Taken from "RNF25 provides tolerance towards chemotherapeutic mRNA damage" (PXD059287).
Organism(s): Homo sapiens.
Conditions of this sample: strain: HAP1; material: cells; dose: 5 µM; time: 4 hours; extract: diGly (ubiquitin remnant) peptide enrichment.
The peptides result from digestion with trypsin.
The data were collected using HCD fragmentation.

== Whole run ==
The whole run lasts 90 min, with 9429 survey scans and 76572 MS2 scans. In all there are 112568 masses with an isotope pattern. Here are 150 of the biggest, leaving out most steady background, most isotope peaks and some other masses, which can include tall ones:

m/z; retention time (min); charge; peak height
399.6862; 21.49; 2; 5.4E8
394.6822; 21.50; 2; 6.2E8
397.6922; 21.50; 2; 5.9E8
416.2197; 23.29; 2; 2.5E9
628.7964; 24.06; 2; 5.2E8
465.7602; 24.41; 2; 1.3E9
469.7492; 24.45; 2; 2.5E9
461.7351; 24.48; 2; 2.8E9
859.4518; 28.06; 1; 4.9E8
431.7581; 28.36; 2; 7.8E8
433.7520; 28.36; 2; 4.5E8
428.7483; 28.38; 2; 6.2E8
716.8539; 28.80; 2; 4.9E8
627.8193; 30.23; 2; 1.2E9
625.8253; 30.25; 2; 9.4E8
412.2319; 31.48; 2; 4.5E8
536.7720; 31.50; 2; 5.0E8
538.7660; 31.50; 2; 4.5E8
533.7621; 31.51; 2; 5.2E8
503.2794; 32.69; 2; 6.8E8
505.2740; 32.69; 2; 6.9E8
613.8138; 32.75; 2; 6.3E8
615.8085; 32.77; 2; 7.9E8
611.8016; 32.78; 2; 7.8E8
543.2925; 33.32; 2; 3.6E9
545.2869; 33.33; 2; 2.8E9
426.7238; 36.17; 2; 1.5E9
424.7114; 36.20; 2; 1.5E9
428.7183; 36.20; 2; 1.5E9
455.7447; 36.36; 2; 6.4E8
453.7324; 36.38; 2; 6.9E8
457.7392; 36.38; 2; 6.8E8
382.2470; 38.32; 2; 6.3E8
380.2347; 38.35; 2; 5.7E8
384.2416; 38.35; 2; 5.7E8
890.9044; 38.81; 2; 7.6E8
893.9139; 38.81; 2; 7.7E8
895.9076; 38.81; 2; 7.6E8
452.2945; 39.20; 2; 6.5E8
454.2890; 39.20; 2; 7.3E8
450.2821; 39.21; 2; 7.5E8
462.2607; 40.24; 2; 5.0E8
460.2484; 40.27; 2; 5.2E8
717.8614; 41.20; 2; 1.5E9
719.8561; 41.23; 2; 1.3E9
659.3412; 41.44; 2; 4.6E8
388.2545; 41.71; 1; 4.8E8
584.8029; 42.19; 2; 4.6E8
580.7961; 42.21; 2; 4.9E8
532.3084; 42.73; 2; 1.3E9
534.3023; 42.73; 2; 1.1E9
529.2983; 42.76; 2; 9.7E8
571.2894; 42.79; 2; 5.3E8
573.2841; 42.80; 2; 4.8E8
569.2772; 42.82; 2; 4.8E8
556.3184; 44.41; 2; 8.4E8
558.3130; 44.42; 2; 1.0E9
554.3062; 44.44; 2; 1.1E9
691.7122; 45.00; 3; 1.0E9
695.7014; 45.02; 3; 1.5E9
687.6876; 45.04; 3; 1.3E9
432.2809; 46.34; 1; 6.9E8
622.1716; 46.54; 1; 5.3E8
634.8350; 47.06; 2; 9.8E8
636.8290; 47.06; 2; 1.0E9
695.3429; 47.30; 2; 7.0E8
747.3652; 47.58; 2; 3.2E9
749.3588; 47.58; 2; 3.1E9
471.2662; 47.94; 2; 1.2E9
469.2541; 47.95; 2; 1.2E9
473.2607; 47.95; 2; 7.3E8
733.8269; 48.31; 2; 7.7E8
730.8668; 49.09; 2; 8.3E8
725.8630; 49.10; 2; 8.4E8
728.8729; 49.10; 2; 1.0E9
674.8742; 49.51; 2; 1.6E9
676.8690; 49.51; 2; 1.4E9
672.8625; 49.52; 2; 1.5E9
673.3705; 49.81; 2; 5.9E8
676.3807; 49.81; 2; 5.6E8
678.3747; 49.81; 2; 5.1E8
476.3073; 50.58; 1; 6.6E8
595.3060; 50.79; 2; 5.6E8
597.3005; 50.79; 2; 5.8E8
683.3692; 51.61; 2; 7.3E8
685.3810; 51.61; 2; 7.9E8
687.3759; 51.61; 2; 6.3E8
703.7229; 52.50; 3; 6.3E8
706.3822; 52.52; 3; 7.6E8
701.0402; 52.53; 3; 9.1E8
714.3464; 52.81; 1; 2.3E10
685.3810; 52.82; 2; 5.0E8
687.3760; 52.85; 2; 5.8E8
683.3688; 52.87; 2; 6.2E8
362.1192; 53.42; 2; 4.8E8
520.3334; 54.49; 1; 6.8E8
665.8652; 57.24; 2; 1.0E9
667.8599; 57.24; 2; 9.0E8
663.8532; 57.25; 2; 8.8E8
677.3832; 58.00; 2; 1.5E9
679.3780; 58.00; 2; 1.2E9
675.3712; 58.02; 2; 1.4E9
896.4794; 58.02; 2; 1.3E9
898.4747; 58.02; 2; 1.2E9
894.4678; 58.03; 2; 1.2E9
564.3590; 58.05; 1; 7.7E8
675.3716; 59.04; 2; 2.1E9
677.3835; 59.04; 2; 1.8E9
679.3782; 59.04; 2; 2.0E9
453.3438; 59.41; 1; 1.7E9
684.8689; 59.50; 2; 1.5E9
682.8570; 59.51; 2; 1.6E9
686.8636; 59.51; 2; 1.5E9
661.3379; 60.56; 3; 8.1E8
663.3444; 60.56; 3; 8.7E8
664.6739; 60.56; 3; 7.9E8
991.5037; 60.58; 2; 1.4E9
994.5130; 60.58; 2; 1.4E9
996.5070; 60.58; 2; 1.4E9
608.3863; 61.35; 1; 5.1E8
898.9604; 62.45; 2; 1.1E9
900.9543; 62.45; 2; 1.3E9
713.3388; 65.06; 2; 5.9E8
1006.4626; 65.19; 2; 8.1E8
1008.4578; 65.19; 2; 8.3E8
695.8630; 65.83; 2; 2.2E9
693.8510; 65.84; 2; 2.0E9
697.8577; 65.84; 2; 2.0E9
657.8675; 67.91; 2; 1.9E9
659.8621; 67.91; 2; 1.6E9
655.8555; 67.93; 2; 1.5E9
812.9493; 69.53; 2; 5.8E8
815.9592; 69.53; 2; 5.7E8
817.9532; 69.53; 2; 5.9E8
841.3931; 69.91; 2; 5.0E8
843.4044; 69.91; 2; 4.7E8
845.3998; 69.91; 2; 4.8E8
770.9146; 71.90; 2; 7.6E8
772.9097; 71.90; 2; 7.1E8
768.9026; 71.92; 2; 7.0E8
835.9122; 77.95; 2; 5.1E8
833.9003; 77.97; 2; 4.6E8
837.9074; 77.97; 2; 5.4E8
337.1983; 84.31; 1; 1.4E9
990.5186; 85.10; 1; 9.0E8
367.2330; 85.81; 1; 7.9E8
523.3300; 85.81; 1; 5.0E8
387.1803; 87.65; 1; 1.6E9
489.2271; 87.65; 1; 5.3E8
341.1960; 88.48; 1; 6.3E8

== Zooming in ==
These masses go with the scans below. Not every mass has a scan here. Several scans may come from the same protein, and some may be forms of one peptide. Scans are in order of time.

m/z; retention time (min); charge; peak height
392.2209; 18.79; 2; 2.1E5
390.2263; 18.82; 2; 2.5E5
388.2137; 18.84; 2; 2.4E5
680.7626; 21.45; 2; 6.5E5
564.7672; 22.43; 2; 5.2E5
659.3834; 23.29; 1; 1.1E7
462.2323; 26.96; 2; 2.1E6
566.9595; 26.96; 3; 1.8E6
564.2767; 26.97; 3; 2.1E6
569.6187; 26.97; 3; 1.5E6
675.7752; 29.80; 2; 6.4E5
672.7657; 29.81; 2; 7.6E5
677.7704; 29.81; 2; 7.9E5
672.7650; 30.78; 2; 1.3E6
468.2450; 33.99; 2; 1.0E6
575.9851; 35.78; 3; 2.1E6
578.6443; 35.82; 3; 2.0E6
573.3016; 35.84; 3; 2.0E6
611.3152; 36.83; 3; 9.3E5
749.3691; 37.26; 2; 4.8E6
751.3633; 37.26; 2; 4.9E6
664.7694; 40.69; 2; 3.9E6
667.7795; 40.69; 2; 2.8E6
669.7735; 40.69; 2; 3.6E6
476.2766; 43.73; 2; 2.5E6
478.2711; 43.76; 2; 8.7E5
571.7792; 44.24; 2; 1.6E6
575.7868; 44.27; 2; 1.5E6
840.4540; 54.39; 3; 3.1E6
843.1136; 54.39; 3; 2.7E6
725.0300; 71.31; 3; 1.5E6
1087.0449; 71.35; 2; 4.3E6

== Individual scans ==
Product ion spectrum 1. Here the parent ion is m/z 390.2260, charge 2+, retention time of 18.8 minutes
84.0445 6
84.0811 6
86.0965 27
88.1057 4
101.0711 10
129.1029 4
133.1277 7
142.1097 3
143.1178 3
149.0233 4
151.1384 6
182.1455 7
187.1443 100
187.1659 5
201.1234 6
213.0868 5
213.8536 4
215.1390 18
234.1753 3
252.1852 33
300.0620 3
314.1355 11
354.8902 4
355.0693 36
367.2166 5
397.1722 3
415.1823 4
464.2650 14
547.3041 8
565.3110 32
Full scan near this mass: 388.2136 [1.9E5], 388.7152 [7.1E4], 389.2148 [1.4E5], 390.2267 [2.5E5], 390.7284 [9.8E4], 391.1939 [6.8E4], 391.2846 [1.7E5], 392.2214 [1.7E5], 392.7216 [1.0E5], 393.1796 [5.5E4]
Ranking:
  TITPDTK(+4.03)	99%
Source protein: Msx2-interacting protein (SPEN, Q96T58)
Explained peaks: 86.0965: L/I immonium, 133.1277: y1-H2O, 151.1384: y1, 187.1443: a2, 213.0868: internal PD, 215.1390: b2, 234.1753: y2-H2O, 252.1852: y2, 314.1355: internal TPD, 367.2166: y3, 415.1823: internal TPDT, 464.2650: y4, 547.3041: y5-H2O, 565.3110: y5

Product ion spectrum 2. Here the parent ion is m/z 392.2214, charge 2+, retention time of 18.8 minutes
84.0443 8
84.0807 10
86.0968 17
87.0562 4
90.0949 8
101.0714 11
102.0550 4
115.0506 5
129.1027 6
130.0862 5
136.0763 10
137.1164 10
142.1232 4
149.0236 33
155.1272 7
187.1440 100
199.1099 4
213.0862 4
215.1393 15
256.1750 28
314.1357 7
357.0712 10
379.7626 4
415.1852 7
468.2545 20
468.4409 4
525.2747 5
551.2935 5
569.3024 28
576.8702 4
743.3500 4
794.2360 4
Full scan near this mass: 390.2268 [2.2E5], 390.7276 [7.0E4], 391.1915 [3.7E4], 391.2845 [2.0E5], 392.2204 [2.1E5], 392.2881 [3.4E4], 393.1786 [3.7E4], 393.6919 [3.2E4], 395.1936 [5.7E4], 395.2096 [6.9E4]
Relative to scan 1, this peptide measures about 3.99 Da heavier. Shared peaks include scan 1's b2. Shifted by that mass: that scan's y1 to 155.1272, y2 to 256.1750, y4 to 468.2545, y5 to 569.3024.
Ranking:
  TITPDTK(+8.01)	98%
Source protein: Msx2-interacting protein (SPEN, Q96T58)
Explained peaks: 86.0968: L/I immonium, 137.1164: y1-H2O, 155.1272: y1, 187.1440: a2, 199.1099: internal TP, 213.0862: internal PD, 215.1393: b2, 256.1750: y2, 314.1357: internal TPD, 415.1852: internal TPDT, 468.2545: y4, 551.2935: y5-H2O, 569.3024: y5

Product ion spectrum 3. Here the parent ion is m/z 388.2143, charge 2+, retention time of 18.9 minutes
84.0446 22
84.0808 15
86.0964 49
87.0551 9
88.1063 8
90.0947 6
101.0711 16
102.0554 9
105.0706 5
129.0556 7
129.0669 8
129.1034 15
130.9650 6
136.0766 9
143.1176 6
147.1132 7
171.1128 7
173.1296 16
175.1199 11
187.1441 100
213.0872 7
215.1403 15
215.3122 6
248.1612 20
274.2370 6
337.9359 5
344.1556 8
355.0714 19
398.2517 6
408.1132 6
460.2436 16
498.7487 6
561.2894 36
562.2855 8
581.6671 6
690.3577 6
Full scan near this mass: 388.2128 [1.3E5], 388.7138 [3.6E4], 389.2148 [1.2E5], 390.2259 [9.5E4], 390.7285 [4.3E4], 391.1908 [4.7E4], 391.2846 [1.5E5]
Relative to scan 1, this peptide measures about 4.02 Da lighter. Recurring here: scan 1's b2. Shifted by that mass: that scan's y1 to 147.1132, y2 to 248.1612, y4 to 460.2436, y5 to 561.2894.
Ranking:
  TITPDTK	90%
Source protein: Msx2-interacting protein (SPEN, Q96T58)
Explained peaks: 84.0808: K-NH3 immonium, 86.0964: L/I immonium, 129.1034: y1-H2O, 147.1132: y1, 187.1441: a2, 213.0872: internal PD, 215.1403: b2, 248.1612: y2, 460.2436: y4, 561.2894: y5

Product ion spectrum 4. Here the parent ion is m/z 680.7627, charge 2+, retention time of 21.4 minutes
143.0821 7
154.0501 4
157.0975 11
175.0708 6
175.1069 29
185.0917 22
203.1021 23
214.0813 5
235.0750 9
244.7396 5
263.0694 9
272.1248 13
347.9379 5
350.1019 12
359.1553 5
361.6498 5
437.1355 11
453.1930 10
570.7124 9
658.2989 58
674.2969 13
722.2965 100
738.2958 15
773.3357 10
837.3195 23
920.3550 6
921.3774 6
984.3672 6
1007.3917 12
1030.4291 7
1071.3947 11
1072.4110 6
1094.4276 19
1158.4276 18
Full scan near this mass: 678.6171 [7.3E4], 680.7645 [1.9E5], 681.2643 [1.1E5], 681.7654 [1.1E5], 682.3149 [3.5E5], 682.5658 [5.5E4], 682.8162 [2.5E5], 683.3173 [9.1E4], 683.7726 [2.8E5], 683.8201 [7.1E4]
Ranking:
  TTSSM(+15.99)DPGDMM(+15.99)R	50%
  TTSSM(+15.99)DPGDM(+15.99)MR	50%
The peaks do not settle the modification site.
Source protein: MAP/microtubule affinity-regulating kinase 3 (MARK3, P27448)
Explained peaks, assuming the first: 175.0708: internal SS, 175.1069: a2, 185.0917: b2-H2O, 203.1021: b2, 235.0750: internal SM(+15.99), 263.0694: internal M(+15.99)D, 272.1248: b3-H2O, 350.1019: internal SM(+15.99)D, 359.1553: b4-H2O, 361.6498: y6++, 437.1355: internal SSM(+15.99)D, 453.1930: y3, 570.7124: y10-H2O++, 658.2989: y6-CH4SO, 722.2965: y6, 837.3195: y7, 920.3550: y8-CH4SO, 984.3672: y8, 1007.3917: y9-CH4SO, 1071.3947: y9, 1094.4276: y10-CH4SO, 1158.4276: y10

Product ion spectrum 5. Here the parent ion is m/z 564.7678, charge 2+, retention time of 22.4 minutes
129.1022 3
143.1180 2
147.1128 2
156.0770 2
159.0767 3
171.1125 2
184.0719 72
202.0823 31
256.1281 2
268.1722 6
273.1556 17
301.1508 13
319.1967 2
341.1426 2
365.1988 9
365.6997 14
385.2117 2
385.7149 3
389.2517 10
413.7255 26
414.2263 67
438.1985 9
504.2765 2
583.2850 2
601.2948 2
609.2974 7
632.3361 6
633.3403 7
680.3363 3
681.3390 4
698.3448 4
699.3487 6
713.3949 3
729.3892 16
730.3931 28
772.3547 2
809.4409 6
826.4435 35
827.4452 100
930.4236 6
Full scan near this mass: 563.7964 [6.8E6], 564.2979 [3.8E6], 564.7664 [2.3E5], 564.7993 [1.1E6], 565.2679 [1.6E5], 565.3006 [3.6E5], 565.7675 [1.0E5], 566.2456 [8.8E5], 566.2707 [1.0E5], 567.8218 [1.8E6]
Ranking:
  TPGTYPEDSR(+6.02)	75%
Source protein: Msx2-interacting protein (SPEN, Q96T58), if the peptide is right
Explained peaks: 171.1125: a2, 256.1281: b3, 268.1722: y2, 609.2974: y5, 772.3547: y6, 930.4236: y8

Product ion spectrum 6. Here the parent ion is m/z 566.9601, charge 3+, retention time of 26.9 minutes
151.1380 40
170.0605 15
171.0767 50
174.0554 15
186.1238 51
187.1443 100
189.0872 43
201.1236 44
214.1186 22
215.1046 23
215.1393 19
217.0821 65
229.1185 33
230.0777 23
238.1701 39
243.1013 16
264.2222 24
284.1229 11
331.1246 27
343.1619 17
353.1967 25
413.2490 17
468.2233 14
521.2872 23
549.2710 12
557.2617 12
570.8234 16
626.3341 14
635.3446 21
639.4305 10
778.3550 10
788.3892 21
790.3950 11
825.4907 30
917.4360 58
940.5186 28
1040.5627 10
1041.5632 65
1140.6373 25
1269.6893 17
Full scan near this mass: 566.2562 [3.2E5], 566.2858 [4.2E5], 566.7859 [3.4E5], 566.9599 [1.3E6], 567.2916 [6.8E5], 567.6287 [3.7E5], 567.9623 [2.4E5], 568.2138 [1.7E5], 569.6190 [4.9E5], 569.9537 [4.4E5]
Ranking:
  TDNVEVTDGENK(+4.03)EIK(+4.03)	99%
Source protein: PHD finger protein 3 (PHF3, Q92576)
Explained peaks: 151.1380: y1, 186.1238: internal NV-CO, 189.0872: a2, 201.1236: internal VT, 214.1186: internal NV, 217.0821: b2, 229.1185: internal VE, 230.0777: internal DN, 264.2222: y2, 331.1246: b3, 343.1619: internal NVE, 413.2490: y7++, 521.2872: y9++, 570.8234: y10++, 626.3341: y11-H2O++, 635.3446: y11++, 639.4305: y5, 825.4907: y7, 940.5186: y8, 1041.5632: y9, 1140.6373: y10, 1269.6893: y11

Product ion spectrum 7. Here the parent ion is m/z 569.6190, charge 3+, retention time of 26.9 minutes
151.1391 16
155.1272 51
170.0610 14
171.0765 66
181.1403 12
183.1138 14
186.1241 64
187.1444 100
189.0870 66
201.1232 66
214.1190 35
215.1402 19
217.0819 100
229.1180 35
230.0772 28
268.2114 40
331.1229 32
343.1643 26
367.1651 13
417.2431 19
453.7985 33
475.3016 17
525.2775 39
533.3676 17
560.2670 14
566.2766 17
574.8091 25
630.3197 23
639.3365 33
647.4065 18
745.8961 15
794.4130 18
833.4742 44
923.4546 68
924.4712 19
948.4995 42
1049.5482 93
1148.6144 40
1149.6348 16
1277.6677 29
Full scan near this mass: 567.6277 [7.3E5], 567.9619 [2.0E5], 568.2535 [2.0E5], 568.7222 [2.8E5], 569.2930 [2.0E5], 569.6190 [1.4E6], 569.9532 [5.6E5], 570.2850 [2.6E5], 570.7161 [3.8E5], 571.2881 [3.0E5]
Against scan 6, the neutral mass is about 7.98 Da heavier. The peaks in common include that scan's b2 and b3. Moved by the same mass, divided by the ion's charge: that scan's y5 to 647.4065, y7 to 833.4742, y7++ to 417.2431, y8 to 948.4995, y9 to 1049.5482.
Ranking:
  TDNVEVTDGENK(+8.01)EIK(+8.01)	99%
Source protein: PHD finger protein 3 (PHF3, Q92576)
Explained peaks: 155.1272: y1, 183.1138: internal VT-H2O, 186.1241: internal NV-CO, 189.0870: a2, 201.1232: internal VT, 214.1190: internal NV, 217.0819: b2, 229.1180: internal VE, 230.0772: internal DN, 268.2114: y2, 331.1229: b3, 343.1643: internal NVE, 417.2431: y7++, 525.2775: y9++, 533.3676: y4, 574.8091: y10++, 630.3197: y11-H2O++, 639.3365: y11++, 647.4065: y5, 745.8961: y13++, 833.4742: y7, 948.4995: y8, 1049.5482: y9, 1148.6144: y10, 1277.6677: y11

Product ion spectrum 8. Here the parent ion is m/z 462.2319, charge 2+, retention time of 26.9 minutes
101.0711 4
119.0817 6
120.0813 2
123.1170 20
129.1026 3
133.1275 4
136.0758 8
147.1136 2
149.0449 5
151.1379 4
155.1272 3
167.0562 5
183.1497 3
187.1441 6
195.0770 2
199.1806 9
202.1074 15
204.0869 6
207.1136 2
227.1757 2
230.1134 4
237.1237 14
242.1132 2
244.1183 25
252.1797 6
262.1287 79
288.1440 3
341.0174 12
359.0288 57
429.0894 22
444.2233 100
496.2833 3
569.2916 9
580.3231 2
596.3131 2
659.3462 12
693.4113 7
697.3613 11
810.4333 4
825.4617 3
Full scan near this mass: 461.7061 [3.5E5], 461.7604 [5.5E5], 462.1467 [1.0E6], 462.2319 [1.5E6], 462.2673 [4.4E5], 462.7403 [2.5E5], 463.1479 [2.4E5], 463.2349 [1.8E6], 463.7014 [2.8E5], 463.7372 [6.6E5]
Ranking:
  TYYESVR(+6.02)	35%
Source protein: Msx2-interacting protein (SPEN, Q96T58), if the peptide is right
Explained peaks: 136.0758: Y immonium, 237.1237: a2, 496.2833: y4, 659.3462: y5

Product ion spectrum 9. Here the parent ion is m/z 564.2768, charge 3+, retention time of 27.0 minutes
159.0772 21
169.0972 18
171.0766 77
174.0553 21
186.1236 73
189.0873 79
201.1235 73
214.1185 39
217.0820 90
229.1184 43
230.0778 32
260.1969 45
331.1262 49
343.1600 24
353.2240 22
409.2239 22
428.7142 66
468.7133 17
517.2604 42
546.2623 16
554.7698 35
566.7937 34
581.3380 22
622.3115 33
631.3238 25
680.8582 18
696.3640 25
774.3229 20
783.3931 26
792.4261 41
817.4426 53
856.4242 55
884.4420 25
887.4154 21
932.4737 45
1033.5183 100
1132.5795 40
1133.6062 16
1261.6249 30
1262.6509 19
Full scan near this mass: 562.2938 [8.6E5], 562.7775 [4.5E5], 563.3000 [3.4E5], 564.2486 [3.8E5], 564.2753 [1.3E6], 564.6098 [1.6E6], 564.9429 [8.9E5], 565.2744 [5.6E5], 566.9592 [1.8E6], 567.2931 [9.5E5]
Compared with scan 6, the neutral mass is about 8.05 Da lighter. Shared peaks include that scan's b2 and b3. Shifted by that mass, divided by the ion's charge: scan 6's y7 to 817.4426, y7++ to 409.2239, y8 to 932.4737, y9 to 1033.5183, y9++ to 517.2604.
Ranking:
  TDNVEVTDGENKEIK	99%
Source protein: PHD finger protein 3 (PHF3, Q92576)
Explained peaks: 186.1236: internal NV-CO, 189.0873: a2, 201.1235: internal VT, 214.1185: internal NV, 217.0820: b2, 229.1184: internal VE, 230.0778: internal DN, 260.1969: y2, 331.1262: b3, 343.1600: internal NVE, 409.2239: y7++, 517.2604: y9++, 566.7937: y10++, 622.3115: y11-H2O++, 631.3238: y11++, 680.8582: y12++, 817.4426: y7, 932.4737: y8, 1033.5183: y9, 1132.5795: y10, 1261.6249: y11

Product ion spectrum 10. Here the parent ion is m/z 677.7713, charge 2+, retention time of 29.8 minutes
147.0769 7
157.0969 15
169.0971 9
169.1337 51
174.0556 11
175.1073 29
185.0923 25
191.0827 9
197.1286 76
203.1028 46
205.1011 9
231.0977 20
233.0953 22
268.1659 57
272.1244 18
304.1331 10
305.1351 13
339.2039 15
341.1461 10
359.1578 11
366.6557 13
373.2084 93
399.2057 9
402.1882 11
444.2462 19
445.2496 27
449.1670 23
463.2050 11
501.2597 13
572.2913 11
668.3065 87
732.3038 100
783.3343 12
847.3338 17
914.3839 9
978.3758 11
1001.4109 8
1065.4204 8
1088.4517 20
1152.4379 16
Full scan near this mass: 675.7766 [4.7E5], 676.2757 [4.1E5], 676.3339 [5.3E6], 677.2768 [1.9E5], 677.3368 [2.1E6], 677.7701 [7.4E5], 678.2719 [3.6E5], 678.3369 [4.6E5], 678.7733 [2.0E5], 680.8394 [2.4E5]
Ranking:
  TTSSMDPGDM(+15.99)MR(+10.01)	50%
  TTSSMDPGDMM(+15.99)R(+10.01)	50%
The peaks do not settle the modification site.
Source protein: MAP/microtubule affinity-regulating kinase 3 (MARK3, P27448)
Explained peaks, assuming the first: 175.1073: a2, 185.0923: b2-H2O, 203.1028: b2, 272.1244: b3-H2O, 359.1578: b4-H2O, 366.6557: y6++, 399.2057: y3-CH4SO, 463.2050: y3, 668.3065: y6-CH4SO, 732.3038: y6, 783.3343: y7-CH4SO, 847.3338: y7, 978.3758: y8, 1001.4109: y9-CH4SO, 1152.4379: y10

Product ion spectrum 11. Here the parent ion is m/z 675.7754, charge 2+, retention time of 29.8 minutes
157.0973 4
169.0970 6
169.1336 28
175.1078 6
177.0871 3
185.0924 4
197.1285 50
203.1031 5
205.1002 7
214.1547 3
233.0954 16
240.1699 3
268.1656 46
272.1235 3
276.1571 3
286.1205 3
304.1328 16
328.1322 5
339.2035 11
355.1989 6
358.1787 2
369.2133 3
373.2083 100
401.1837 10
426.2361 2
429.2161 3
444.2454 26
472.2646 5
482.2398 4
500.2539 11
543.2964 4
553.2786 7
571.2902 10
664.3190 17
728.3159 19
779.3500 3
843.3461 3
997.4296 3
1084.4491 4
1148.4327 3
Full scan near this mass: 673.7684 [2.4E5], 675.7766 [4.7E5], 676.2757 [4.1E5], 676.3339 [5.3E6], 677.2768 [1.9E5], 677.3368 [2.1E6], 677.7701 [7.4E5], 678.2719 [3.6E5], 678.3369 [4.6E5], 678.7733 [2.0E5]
Ranking:
  TTSSMDPGDM(+15.99)MR(+6.02)	25%
  TTSSMDPGDMM(+15.99)R(+6.02)	25%
The peaks do not settle the modification site.
Source protein: MAP/microtubule affinity-regulating kinase 3 (MARK3, P27448), if the peptide is right
Explained peaks, assuming the first: 175.1078: a2, 185.0924: b2-H2O, 203.1031: b2, 272.1235: b3-H2O, 664.3190: y6-CH4SO, 728.3159: y6, 779.3500: y7-CH4SO, 843.3461: y7, 1084.4491: y10-CH4SO, 1148.4327: y10

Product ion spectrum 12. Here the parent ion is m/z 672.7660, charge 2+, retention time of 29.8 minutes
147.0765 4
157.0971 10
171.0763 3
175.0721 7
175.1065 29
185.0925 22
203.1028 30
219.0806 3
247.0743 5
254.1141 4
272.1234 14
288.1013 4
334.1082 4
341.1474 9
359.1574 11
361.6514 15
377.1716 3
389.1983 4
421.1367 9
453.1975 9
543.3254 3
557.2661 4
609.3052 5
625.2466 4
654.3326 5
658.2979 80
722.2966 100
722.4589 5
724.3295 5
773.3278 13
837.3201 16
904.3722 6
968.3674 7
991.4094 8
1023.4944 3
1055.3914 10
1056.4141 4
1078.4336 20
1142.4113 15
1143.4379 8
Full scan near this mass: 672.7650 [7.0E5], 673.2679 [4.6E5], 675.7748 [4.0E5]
Ranking:
  TTSSMDPGDM(+15.99)MR	50%
  TTSSMDPGDMM(+15.99)R	50%
The peaks do not settle the modification site.
Source protein: MAP/microtubule affinity-regulating kinase 3 (MARK3, P27448)
Explained peaks, assuming the first: 147.0765: internal SS-CO, 175.0721: internal SS, 175.1065: a2, 185.0925: b2-H2O, 203.1028: b2, 219.0806: internal SM, 247.0743: internal MD, 272.1234: b3-H2O, 334.1082: internal SMD, 359.1574: b4-H2O, 361.6514: y6++, 377.1716: b4, 389.1983: y3-CH4SO, 421.1367: internal SSMD, 453.1975: y3, 625.2466: y5, 658.2979: y6-CH4SO, 722.2966: y6, 773.3278: y7-CH4SO, 837.3201: y7, 904.3722: y8-CH4SO, 968.3674: y8, 1055.3914: y9, 1078.4336: y10-CH4SO, 1142.4113: y10

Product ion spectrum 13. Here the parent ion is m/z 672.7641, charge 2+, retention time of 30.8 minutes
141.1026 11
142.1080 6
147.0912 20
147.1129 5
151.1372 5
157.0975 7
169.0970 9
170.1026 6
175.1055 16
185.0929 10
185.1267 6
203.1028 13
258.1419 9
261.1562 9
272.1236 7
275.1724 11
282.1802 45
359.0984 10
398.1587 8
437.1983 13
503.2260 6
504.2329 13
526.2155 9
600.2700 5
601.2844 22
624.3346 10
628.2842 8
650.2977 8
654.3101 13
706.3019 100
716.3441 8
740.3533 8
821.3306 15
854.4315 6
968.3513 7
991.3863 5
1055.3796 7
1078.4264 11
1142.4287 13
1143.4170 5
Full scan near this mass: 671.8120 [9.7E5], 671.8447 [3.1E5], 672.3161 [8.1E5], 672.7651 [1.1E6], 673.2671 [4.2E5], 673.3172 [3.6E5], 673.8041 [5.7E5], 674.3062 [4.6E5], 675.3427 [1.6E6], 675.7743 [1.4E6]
Ranking:
  TTSSM(+15.99)DPGDMMR	99%
Source protein: MAP/microtubule affinity-regulating kinase 3 (MARK3, P27448)
Explained peaks: 175.1055: a2, 185.0929: b2-H2O, 203.1028: b2, 272.1236: b3-H2O, 437.1983: y3, 706.3019: y6, 821.3306: y7, 968.3513: y8, 1078.4264: y10-CH4SO, 1142.4287: y10

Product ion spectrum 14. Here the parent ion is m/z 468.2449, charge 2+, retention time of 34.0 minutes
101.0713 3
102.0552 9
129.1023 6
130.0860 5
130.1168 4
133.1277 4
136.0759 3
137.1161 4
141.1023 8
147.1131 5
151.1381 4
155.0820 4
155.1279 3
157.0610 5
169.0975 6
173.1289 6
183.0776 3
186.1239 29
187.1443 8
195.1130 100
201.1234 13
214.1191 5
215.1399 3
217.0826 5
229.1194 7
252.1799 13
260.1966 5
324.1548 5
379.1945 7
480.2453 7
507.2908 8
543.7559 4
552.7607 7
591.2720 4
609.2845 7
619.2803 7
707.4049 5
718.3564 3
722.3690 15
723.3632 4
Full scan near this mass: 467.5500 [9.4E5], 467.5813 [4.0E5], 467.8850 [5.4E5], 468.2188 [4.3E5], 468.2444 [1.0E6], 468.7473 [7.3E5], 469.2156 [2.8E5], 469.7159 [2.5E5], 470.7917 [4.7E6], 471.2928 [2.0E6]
Ranking:
  NVIETC[+125.0477]K[+4.0251]	90%
Source protein: Sterol-4-alpha-carboxylate 3-dehydrogenase, decarboxylating (NSDHL, Q15738)
Explained peaks: 102.0552: E immonium, 133.1277: y1-H2O, 151.1381: y1, 186.1239: a2, 214.1191: b2, 379.1945: y2, 480.2453: y3, 591.2720: y4-H2O, 609.2845: y4, 722.3690: y5

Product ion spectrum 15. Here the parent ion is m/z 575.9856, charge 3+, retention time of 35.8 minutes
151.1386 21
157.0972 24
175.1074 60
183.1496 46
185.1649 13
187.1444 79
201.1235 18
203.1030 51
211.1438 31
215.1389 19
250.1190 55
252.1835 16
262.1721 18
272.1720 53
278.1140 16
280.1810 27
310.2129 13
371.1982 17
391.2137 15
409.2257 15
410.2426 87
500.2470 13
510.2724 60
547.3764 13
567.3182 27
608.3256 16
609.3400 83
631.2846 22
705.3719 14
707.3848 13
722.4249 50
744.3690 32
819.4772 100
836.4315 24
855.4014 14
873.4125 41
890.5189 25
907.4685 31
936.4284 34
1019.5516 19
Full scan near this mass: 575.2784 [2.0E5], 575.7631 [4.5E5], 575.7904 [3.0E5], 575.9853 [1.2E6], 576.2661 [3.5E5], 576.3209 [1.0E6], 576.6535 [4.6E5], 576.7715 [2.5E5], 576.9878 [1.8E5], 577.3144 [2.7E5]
Ranking:
  TTGDK(+4.03)TVEAPLVTEEK(+4.03)	99%
Source protein: Msx2-interacting protein (SPEN, Q96T58)
Explained peaks: 151.1386: y1, 175.1074: a2, 183.1496: internal PL-CO, 201.1235: internal TV, 203.1030: b2, 211.1438: internal PL, 262.1721: y2-H2O, 280.1810: y2, 310.2129: internal PLV, 391.2137: y3-H2O, 409.2257: y3, 410.2426: y7++, 510.2724: y4, 608.3256: b6, 609.3400: y5, 707.3848: b7, 722.4249: y6, 819.4772: y7, 836.4315: b8, 890.5189: y8, 907.4685: b9, 1019.5516: y9

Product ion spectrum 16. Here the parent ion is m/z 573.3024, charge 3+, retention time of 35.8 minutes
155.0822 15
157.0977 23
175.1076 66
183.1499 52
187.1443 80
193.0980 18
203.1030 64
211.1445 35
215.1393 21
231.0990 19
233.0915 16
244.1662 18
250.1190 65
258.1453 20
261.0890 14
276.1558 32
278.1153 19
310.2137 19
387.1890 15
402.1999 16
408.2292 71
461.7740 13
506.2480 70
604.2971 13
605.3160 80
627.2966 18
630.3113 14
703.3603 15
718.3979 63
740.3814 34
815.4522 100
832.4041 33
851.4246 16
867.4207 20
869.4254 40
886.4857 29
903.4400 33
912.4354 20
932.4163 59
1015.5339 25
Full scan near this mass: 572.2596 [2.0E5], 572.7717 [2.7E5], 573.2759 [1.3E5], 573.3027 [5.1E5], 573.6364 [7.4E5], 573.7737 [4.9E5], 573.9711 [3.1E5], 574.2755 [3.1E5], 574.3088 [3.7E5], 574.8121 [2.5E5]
Ranking:
  TTGDKTVEAPLVTEEK	99%
Source protein: Msx2-interacting protein (SPEN, Q96T58)
Explained peaks: 175.1076: a2, 183.1499: internal PL-CO, 203.1030: b2, 211.1445: internal PL, 231.0990: internal TE, 258.1453: y2-H2O, 276.1558: y2, 310.2137: internal PLV, 387.1890: y3-H2O, 402.1999: internal TGDK, 408.2292: y7++, 506.2480: y4, 604.2971: b6, 605.3160: y5, 703.3603: b7, 718.3979: y6, 815.4522: y7, 832.4041: b8, 886.4857: y8, 903.4400: b9, 1015.5339: y9

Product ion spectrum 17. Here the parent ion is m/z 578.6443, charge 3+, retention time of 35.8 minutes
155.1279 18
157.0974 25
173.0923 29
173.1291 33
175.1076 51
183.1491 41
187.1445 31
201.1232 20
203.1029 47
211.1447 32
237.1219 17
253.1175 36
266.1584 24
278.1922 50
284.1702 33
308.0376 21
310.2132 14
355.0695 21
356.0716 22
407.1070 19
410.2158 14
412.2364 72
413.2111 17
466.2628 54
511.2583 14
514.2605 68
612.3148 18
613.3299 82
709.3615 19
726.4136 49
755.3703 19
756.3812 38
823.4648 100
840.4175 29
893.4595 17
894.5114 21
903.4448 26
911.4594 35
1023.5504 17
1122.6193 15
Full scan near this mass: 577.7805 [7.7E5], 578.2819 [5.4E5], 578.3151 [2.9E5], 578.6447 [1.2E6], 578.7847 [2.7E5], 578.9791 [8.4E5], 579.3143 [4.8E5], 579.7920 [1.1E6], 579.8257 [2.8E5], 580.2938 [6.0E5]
Ranking:
  TTGDK(+8.01)TVEAPLVTEEK(+8.01)	99%
Source protein: Msx2-interacting protein (SPEN, Q96T58)
Explained peaks: 155.1279: y1, 173.1291: internal TV-CO, 175.1076: a2, 183.1491: internal PL-CO, 201.1232: internal TV, 203.1029: b2, 211.1447: internal PL, 266.1584: y2-H2O, 284.1702: y2, 310.2132: internal PLV, 410.2158: internal TGDK(+8.01), 412.2364: y7++, 413.2111: y3, 511.2583: b5, 514.2605: y4, 612.3148: b6, 613.3299: y5, 726.4136: y6, 823.4648: y7, 840.4175: b8, 893.4595: b9-H2O, 894.5114: y8, 911.4594: b9, 1023.5504: y9, 1122.6193: y10

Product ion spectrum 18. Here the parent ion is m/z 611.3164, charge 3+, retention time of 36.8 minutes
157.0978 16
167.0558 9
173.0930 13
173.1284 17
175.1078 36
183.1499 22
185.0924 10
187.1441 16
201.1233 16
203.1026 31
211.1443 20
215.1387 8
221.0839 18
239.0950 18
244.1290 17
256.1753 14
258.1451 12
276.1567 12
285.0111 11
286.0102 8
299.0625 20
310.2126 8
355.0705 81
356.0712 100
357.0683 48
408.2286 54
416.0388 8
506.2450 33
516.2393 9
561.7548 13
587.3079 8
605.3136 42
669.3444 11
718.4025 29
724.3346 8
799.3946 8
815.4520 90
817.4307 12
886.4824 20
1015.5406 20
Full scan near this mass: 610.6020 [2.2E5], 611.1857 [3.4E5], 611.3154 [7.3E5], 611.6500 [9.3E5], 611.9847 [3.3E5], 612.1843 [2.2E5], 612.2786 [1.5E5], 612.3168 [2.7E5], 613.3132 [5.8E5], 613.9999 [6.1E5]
Against scan 16, the neutral mass is about 114.04 Da heavier. The peaks in common include that scan's b2, y2, y4, y5, y6, y7, y7++ and y8.
Ranking:
  TTGDK(+114.04)TVEAPLVTEEK	99%
Source protein: Msx2-interacting protein (SPEN, Q96T58)
Explained peaks: 173.1284: internal TV-CO, 175.1078: a2, 183.1499: internal PL-CO, 185.0924: b2-H2O, 201.1233: internal TV, 203.1026: b2, 211.1443: internal PL, 258.1451: y2-H2O, 276.1567: y2, 310.2126: internal PLV, 408.2286: y7++, 506.2450: y4, 516.2393: internal TGDK(+114.04), 587.3079: y5-H2O, 605.3136: y5, 669.3444: internal PLVTEE, 718.4025: y6, 799.3946: b7-H2O, 815.4520: y7, 886.4824: y8

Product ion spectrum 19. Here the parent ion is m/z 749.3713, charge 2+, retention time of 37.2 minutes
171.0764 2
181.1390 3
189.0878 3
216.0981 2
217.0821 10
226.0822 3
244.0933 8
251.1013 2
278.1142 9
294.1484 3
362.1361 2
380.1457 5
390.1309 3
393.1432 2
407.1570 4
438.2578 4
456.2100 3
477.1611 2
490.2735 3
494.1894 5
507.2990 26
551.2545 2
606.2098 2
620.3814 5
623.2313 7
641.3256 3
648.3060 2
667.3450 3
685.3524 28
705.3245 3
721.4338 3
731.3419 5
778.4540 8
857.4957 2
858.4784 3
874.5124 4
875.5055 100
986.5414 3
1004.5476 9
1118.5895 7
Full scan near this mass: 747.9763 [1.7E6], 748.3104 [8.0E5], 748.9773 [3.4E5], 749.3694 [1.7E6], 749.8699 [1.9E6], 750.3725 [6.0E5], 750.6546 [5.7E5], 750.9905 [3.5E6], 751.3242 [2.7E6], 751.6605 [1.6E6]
Ranking:
  TDYNEPGTIPSAAR(+6.02)	99%
Source protein: Msx2-interacting protein (SPEN, Q96T58)
Explained peaks: 181.1390: y1, 189.0878: a2, 216.0981: internal NE-CO, 217.0821: b2, 226.0822: internal NE-H2O, 244.0933: internal NE, 278.1142: internal YN, 362.1361: b3-H2O, 380.1457: b3, 393.1432: internal DYN, 407.1570: internal YNE, 438.2578: y9++, 477.1611: b4-NH3, 490.2735: y5-NH3, 494.1894: b4, 507.2990: y5, 606.2098: b5-NH3, 620.3814: y6, 623.2313: b5, 641.3256: y12++, 721.4338: y7, 778.4540: y8, 857.4957: y9-H2O, 858.4784: y9-NH3, 875.5055: y9, 986.5414: y10-H2O, 1004.5476: y10, 1118.5895: y11

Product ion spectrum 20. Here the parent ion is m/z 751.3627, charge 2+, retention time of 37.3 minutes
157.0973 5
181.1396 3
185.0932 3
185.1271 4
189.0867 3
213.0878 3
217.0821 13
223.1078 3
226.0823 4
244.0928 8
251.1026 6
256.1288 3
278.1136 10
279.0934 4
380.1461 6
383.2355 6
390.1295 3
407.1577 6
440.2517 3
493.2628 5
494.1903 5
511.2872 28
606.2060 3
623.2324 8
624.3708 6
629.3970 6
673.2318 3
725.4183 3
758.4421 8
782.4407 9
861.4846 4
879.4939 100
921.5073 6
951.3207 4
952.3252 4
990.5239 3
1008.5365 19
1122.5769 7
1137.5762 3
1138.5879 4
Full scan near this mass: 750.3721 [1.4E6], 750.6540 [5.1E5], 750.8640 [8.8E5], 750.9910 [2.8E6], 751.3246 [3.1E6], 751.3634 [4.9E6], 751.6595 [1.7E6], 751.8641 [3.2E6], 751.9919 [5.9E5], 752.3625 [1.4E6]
Against scan 19, this peptide measures about 3.98 Da heavier. Shared peaks include scan 19's b2, b3, b4 and b5. Shifted by that mass: scan 19's y1 to 185.1271, y5 to 511.2872, y6 to 624.3708, y7 to 725.4183, y8 to 782.4407.
Ranking:
  TDYNEPGTIPSAAR(+10.01)	99%
Source protein: Msx2-interacting protein (SPEN, Q96T58)
Explained peaks: 157.0973: internal PS-CO, 185.0932: internal PS, 185.1271: y1, 189.0867: a2, 217.0821: b2, 226.0823: internal NE-H2O, 244.0928: internal NE, 256.1288: internal PGT, 278.1136: internal YN, 380.1461: b3, 407.1577: internal YNE, 440.2517: y9++, 494.1903: b4, 511.2872: y5, 606.2060: b5-NH3, 623.2324: b5, 624.3708: y6, 725.4183: y7, 782.4407: y8, 861.4846: y9-H2O, 879.4939: y9, 990.5239: y10-H2O, 1008.5365: y10, 1122.5769: y11

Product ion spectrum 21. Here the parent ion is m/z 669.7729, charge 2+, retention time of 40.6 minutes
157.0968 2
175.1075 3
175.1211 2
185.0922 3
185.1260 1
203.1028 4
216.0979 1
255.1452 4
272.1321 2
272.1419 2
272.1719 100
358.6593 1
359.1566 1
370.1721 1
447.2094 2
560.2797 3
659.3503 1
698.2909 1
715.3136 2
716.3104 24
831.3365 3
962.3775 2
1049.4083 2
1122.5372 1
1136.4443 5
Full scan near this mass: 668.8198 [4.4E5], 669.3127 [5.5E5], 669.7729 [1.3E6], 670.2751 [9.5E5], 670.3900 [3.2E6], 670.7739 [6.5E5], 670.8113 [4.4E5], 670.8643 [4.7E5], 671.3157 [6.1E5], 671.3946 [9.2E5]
Against scan 13, this peptide measures about 5.98 Da lighter. The peaks in common include that scan's b2. Moved by the same mass: scan 13's y8 to 962.3775, y10 to 1136.4443.
Ranking:
  TTSSMDPGDMMR(+10.01)	99%
Source protein: MAP/microtubule affinity-regulating kinase 3 (MARK3, P27448)
Explained peaks: 175.1075: a2, 185.0922: b2-H2O, 185.1260: y1, 203.1028: b2, 358.6593: y6++, 359.1566: b4-H2O, 447.2094: y3, 716.3104: y6, 831.3365: y7, 962.3775: y8, 1049.4083: y9, 1136.4443: y10

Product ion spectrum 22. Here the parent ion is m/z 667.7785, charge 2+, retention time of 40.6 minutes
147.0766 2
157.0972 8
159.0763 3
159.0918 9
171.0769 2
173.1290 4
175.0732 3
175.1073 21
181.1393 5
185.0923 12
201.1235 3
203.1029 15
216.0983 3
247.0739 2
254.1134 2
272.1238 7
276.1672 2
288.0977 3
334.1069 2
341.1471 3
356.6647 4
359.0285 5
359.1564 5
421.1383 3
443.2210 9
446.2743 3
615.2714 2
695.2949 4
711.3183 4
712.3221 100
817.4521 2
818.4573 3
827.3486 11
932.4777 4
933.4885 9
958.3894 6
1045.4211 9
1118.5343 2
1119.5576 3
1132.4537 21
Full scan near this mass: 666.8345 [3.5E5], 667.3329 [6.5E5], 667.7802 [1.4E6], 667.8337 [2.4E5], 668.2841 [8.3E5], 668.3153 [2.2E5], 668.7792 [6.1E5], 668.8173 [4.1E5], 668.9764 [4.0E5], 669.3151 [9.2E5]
Compared with scan 21, this peptide measures about 3.99 Da lighter. Recurring here: scan 21's b2. Moved by the same mass, divided by the ion's charge: that scan's y1 to 181.1393, y3 to 443.2210, y6 to 712.3221, y6++ to 356.6647, y7 to 827.3486.
Ranking:
  TTSSMDPGDMMR(+6.02)	99%
Source protein: MAP/microtubule affinity-regulating kinase 3 (MARK3, P27448)
Explained peaks: 147.0766: internal SS-CO, 175.0732: internal SS, 175.1073: a2, 181.1393: y1, 185.0923: b2-H2O, 203.1029: b2, 247.0739: internal MD, 272.1238: b3-H2O, 334.1069: internal SMD, 356.6647: y6++, 359.1564: b4-H2O, 421.1383: internal SSMD, 443.2210: y3, 615.2714: y5, 695.2949: y6-NH3, 712.3221: y6, 827.3486: y7, 958.3894: y8, 1045.4211: y9, 1132.4537: y10

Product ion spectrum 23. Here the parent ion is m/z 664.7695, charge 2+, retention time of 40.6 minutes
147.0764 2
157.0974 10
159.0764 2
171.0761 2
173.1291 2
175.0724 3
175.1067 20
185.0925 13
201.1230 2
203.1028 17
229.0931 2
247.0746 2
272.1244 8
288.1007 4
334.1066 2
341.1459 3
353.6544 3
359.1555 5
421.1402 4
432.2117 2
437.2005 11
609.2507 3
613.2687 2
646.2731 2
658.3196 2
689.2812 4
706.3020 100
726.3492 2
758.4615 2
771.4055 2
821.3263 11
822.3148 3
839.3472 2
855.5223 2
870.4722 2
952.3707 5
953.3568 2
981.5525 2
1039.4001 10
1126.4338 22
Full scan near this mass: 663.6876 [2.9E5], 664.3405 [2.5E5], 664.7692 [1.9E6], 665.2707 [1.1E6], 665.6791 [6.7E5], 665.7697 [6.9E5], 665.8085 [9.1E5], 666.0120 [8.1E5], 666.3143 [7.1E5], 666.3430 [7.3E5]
Compared with scan 22, this peptide measures about 6.02 Da lighter. Recurring here: scan 22's b2. Shifted by that mass, divided by the ion's charge: that scan's y3 to 437.2005, y5 to 609.2507, y6 to 706.3020, y6++ to 353.6544, y7 to 821.3263.
Ranking:
  TTSSMDPGDMMR	99%
Source protein: MAP/microtubule affinity-regulating kinase 3 (MARK3, P27448)
Explained peaks: 147.0764: internal SS-CO, 175.0724: internal SS, 175.1067: a2, 185.0925: b2-H2O, 203.1028: b2, 247.0746: internal MD, 272.1244: b3-H2O, 334.1066: internal SMD, 353.6544: y6++, 359.1555: b4-H2O, 421.1402: internal SSMD, 437.2005: y3, 609.2507: y5, 689.2812: y6-NH3, 706.3020: y6, 821.3263: y7, 952.3707: y8, 1039.4001: y9, 1126.4338: y10

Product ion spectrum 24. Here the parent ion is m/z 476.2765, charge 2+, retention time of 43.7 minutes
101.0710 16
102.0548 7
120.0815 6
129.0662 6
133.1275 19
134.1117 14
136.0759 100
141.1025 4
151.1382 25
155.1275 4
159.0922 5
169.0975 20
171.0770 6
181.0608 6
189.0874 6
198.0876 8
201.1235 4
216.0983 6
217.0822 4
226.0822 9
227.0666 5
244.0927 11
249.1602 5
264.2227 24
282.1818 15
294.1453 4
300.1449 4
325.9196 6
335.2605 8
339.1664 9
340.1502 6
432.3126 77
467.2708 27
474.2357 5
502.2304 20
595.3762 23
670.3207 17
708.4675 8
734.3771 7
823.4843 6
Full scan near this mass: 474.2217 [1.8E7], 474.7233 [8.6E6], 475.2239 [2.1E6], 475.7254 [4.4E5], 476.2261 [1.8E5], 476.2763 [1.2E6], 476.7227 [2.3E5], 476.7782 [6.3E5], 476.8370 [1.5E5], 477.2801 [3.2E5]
Ranking:
  QDLYPALK(+4.03)	99%
Source protein: Sterol-4-alpha-carboxylate 3-dehydrogenase, decarboxylating (NSDHL, Q15738)
Explained peaks: 101.0710: a1, 133.1275: y1-H2O, 134.1117: y1-NH3, 136.0759: Y immonium, 141.1025: internal PA-CO, 151.1382: y1, 169.0975: internal PA, 216.0983: a2, 226.0822: b2-H2O, 227.0666: b2-NH3, 244.0927: b2, 264.2227: y2, 282.1818: internal PAL, 335.2605: y3, 339.1664: b3-H2O, 340.1502: b3-NH3, 432.3126: y4, 467.2708: p-H2O++, 502.2304: b4-H2O, 595.3762: y5, 670.3207: b6-H2O, 708.4675: y6, 823.4843: y7

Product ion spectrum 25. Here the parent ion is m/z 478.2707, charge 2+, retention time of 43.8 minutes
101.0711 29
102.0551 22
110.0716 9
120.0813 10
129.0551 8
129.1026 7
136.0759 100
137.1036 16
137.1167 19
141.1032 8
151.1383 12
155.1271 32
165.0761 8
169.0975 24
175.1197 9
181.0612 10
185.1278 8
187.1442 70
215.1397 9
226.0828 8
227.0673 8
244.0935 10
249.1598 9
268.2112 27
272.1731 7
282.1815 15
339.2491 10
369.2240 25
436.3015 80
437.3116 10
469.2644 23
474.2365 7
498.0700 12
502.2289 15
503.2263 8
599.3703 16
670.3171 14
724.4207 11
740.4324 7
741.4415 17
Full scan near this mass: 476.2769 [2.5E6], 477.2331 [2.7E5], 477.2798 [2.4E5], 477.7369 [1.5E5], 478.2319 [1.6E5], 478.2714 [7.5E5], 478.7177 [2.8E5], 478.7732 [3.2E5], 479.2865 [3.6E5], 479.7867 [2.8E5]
Relative to scan 24, the neutral mass is about 3.99 Da heavier. Shared peaks include that scan's b2. Shifted by that mass: scan 24's y1 to 155.1271, y2 to 268.2112, y3 to 339.2491, y4 to 436.3015, y5 to 599.3703.
Ranking:
  QDLYPALK(+8.01)	99%
Source protein: Sterol-4-alpha-carboxylate 3-dehydrogenase, decarboxylating (NSDHL, Q15738)
Explained peaks: 101.0711: a1, 136.0759: Y immonium, 137.1167: y1-H2O, 141.1032: internal PA-CO, 155.1271: y1, 169.0975: internal PA, 185.1278: internal AL, 226.0828: b2-H2O, 227.0673: b2-NH3, 244.0935: b2, 268.2112: y2, 282.1815: internal PAL, 339.2491: y3, 436.3015: y4, 469.2644: p-H2O++, 502.2289: b4-H2O, 599.3703: y5, 670.3171: b6-H2O

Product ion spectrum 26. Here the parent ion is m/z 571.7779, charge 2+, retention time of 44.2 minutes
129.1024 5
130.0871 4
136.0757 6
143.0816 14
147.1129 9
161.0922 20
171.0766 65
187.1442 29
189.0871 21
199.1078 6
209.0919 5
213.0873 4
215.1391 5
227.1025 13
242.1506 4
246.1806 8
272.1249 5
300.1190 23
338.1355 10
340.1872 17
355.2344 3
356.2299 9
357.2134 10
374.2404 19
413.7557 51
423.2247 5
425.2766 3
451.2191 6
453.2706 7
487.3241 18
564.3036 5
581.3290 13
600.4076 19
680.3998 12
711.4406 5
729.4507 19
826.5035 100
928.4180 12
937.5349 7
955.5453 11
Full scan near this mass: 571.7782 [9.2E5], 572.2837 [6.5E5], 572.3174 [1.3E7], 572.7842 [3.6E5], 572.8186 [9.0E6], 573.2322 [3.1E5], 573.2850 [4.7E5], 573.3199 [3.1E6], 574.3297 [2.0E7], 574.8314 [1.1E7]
Ranking:
  TIDLC[+125.0477]NNPK	90%
Source protein: UDP-glucose:glycoprotein glucosyltransferase 2 (UGGT2, Q9NYU1)
Explained peaks: 129.1024: y1-H2O, 130.0871: y1-NH3, 147.1129: y1, 187.1442: a2, 215.1391: b2, 928.4180: y7
Probably co-isolated: STEPELIQVK, 2+, precursor 572.32. Ions: 189.0871: b2, 246.1806: y2, 374.2404: y3, 487.3241: y4, 600.4076: y5, 729.4507: y6, 826.5035: y7, 955.5453: y8

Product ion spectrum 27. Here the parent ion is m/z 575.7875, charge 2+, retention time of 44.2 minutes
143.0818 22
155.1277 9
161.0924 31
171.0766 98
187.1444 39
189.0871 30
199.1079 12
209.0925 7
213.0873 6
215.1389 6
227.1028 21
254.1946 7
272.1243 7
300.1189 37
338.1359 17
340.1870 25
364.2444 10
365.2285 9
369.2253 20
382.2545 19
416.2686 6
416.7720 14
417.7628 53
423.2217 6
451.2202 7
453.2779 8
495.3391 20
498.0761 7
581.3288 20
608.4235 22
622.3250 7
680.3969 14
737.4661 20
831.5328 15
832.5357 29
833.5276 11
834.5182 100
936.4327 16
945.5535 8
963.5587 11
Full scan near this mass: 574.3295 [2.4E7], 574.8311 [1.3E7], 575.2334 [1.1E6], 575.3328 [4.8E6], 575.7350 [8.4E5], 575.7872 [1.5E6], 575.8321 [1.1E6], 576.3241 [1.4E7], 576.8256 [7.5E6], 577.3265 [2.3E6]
Ranking: no confident match

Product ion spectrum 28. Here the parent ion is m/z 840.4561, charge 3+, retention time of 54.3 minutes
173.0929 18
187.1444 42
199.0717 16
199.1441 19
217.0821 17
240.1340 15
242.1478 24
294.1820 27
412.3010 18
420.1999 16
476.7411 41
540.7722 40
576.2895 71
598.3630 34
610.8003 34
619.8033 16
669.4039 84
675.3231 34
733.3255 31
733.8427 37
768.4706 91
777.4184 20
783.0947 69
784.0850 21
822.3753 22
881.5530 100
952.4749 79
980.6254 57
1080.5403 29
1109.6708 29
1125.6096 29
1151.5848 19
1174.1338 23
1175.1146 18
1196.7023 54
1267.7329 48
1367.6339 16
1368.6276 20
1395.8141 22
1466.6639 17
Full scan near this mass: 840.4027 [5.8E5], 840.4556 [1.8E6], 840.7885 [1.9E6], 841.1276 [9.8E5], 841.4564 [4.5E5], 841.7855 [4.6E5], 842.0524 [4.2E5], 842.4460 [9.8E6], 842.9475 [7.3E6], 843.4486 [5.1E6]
Ranking:
  TAPPVTNNSEIQASEVLVAADK(+4.03)EK(+4.03)	99%
Source protein: Msx2-interacting protein (SPEN, Q96T58)
Explained peaks: 173.0929: b2, 199.0717: internal SE-H2O, 217.0821: internal SE, 242.1478: a3, 294.1820: internal PPV, 412.3010: y3, 598.3630: y5, 669.4039: y6, 768.4706: y7, 783.0947: y22+++, 881.5530: y8, 980.6254: y9, 1109.6708: y10, 1125.6096: y21++, 1174.1338: y22++, 1196.7023: y11, 1267.7329: y12, 1395.8141: y13

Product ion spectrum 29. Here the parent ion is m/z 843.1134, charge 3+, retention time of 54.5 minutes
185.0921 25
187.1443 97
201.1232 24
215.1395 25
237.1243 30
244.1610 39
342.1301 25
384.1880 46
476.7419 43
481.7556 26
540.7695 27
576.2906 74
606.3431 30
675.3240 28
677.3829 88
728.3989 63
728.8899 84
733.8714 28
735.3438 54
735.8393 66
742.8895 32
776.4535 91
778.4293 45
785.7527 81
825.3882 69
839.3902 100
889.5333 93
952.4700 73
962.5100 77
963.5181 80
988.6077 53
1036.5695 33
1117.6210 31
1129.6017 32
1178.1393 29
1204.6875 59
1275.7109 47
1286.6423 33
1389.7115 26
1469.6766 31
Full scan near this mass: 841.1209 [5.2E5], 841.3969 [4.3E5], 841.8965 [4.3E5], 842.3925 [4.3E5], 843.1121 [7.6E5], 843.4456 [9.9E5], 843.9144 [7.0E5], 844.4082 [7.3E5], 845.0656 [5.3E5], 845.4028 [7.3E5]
Compared with scan 28, the neutral mass is about 7.97 Da heavier. Moved by the same mass: scan 28's y5 to 606.3431, y6 to 677.3829, y7 to 776.4535, y8 to 889.5333, y9 to 988.6077.
Ranking:
  TAPPVTNNSEIQASEVLVAADK(+8.01)EK(+8.01)	90%
Source protein: Msx2-interacting protein (SPEN, Q96T58)
Explained peaks: 606.3431: y5, 677.3829: y6, 776.4535: y7, 785.7527: y22+++, 889.5333: y8, 988.6077: y9, 1129.6017: y21++, 1178.1393: y22++, 1204.6875: y11, 1275.7109: y12

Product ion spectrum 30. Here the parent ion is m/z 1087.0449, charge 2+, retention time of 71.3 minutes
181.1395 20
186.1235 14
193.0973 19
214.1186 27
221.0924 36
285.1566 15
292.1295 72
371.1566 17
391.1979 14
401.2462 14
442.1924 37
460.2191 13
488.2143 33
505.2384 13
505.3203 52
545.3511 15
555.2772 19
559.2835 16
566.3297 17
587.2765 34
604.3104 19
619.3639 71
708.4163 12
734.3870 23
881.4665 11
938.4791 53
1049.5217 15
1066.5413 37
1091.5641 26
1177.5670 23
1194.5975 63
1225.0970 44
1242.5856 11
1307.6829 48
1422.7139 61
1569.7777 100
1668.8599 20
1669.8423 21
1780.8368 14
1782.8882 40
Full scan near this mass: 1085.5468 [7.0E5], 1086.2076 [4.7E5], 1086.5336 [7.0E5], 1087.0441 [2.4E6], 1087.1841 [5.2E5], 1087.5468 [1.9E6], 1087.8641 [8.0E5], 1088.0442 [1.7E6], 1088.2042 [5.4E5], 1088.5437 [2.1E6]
Ranking:
  GYAVNVFDIQQGFDNPQVR(+6.02)	99%
Source protein: Sterol-4-alpha-carboxylate 3-dehydrogenase, decarboxylating (NSDHL, Q15738)
Explained peaks: 181.1395: y1, 186.1235: internal VN-CO, 193.0973: a2, 214.1186: internal VN, 221.0924: b2, 285.1566: internal AVN, 292.1295: b3, 391.1979: b4, 488.2143: b5-NH3, 505.2384: b5, 505.3203: y4, 604.3104: b6, 619.3639: y5, 734.3870: y6, 881.4665: y7, 938.4791: y8, 1049.5217: y9-NH3, 1066.5413: y9, 1177.5670: y10-NH3, 1194.5975: y10, 1307.6829: y11, 1422.7139: y12, 1569.7777: y13, 1668.8599: y14, 1782.8882: y15

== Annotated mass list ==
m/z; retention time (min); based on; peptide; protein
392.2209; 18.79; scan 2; TITPDTK(+8.01); SPEN
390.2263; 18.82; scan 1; TITPDTK(+4.03); SPEN
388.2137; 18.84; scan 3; TITPDTK; SPEN
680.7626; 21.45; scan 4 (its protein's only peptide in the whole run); TTSSM(+15.99)DPGDMM(+15.99)R (site uncertain); MARK3 (rests on one peptide)
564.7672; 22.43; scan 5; TPGTYPEDSR(+6.02) (uncertain); SPEN, if the peptide is right
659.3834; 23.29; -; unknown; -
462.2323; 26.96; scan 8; TYYESVR(+6.02) (only a guess); SPEN, if the peptide is right
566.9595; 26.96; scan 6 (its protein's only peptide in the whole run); TDNVEVTDGENK(+4.03)EIK(+4.03); PHF3 (rests on one peptide)
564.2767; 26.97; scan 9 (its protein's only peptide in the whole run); TDNVEVTDGENKEIK; PHF3 (rests on one peptide)
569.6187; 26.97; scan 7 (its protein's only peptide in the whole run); TDNVEVTDGENK(+8.01)EIK(+8.01); PHF3 (rests on one peptide)
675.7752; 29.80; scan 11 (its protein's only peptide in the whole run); TTSSMDPGDM(+15.99)MR(+6.02) (only a guess); MARK3, if the peptide is right (rests on one peptide)
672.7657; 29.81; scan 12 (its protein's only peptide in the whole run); TTSSMDPGDM(+15.99)MR (site uncertain); MARK3 (rests on one peptide)
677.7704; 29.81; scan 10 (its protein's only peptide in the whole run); TTSSMDPGDM(+15.99)MR(+10.01) (site uncertain); MARK3 (rests on one peptide)
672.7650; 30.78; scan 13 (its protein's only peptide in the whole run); TTSSM(+15.99)DPGDMMR; MARK3 (rests on one peptide)
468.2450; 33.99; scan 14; NVIETC[+125.0477]K[+4.0251]; NSDHL
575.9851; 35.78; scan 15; TTGDK(+4.03)TVEAPLVTEEK(+4.03); SPEN
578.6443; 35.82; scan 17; TTGDK(+8.01)TVEAPLVTEEK(+8.01); SPEN
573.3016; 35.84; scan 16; TTGDKTVEAPLVTEEK; SPEN
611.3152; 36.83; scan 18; TTGDK(+114.04)TVEAPLVTEEK; SPEN
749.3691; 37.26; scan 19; TDYNEPGTIPSAAR(+6.02); SPEN
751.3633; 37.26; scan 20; TDYNEPGTIPSAAR(+10.01); SPEN
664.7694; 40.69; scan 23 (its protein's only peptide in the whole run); TTSSMDPGDMMR; MARK3 (rests on one peptide)
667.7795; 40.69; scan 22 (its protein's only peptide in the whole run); TTSSMDPGDMMR(+6.02); MARK3 (rests on one peptide)
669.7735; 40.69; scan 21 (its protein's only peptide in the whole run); TTSSMDPGDMMR(+10.01); MARK3 (rests on one peptide)
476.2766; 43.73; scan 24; QDLYPALK(+4.03); NSDHL
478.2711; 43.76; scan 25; QDLYPALK(+8.01); NSDHL
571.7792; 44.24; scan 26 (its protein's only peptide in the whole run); TIDLC[+125.0477]NNPK; UGGT2 (rests on one peptide)
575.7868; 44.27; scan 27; unknown; -
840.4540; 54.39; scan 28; TAPPVTNNSEIQASEVLVAADK(+4.03)EK(+4.03); SPEN
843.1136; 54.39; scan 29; TAPPVTNNSEIQASEVLVAADK(+8.01)EK(+8.01); SPEN
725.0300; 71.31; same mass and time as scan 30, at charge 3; GYAVNVFDIQQGFDNPQVR(+6.02); NSDHL
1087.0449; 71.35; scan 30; GYAVNVFDIQQGFDNPQVR(+6.02); NSDHL

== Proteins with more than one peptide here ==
- Scans 1, 2, 3, 15, 16, 17, 18, 19, 20, 28 and 29: 4 peptides of Msx2-interacting protein (SPEN, Q96T58). These scans cover residues 76-89, 1439-1445, 1657-1672 and 2586-2609 of its 3664 residues. Scans 5 and 8 may belong here too.
- Scans 14, 24, 25 and 30: 3 peptides of Sterol-4-alpha-carboxylate 3-dehydrogenase, decarboxylating (NSDHL, Q15738). These scans cover residues 61-79, 89-96 and 127-133 of its 373 residues.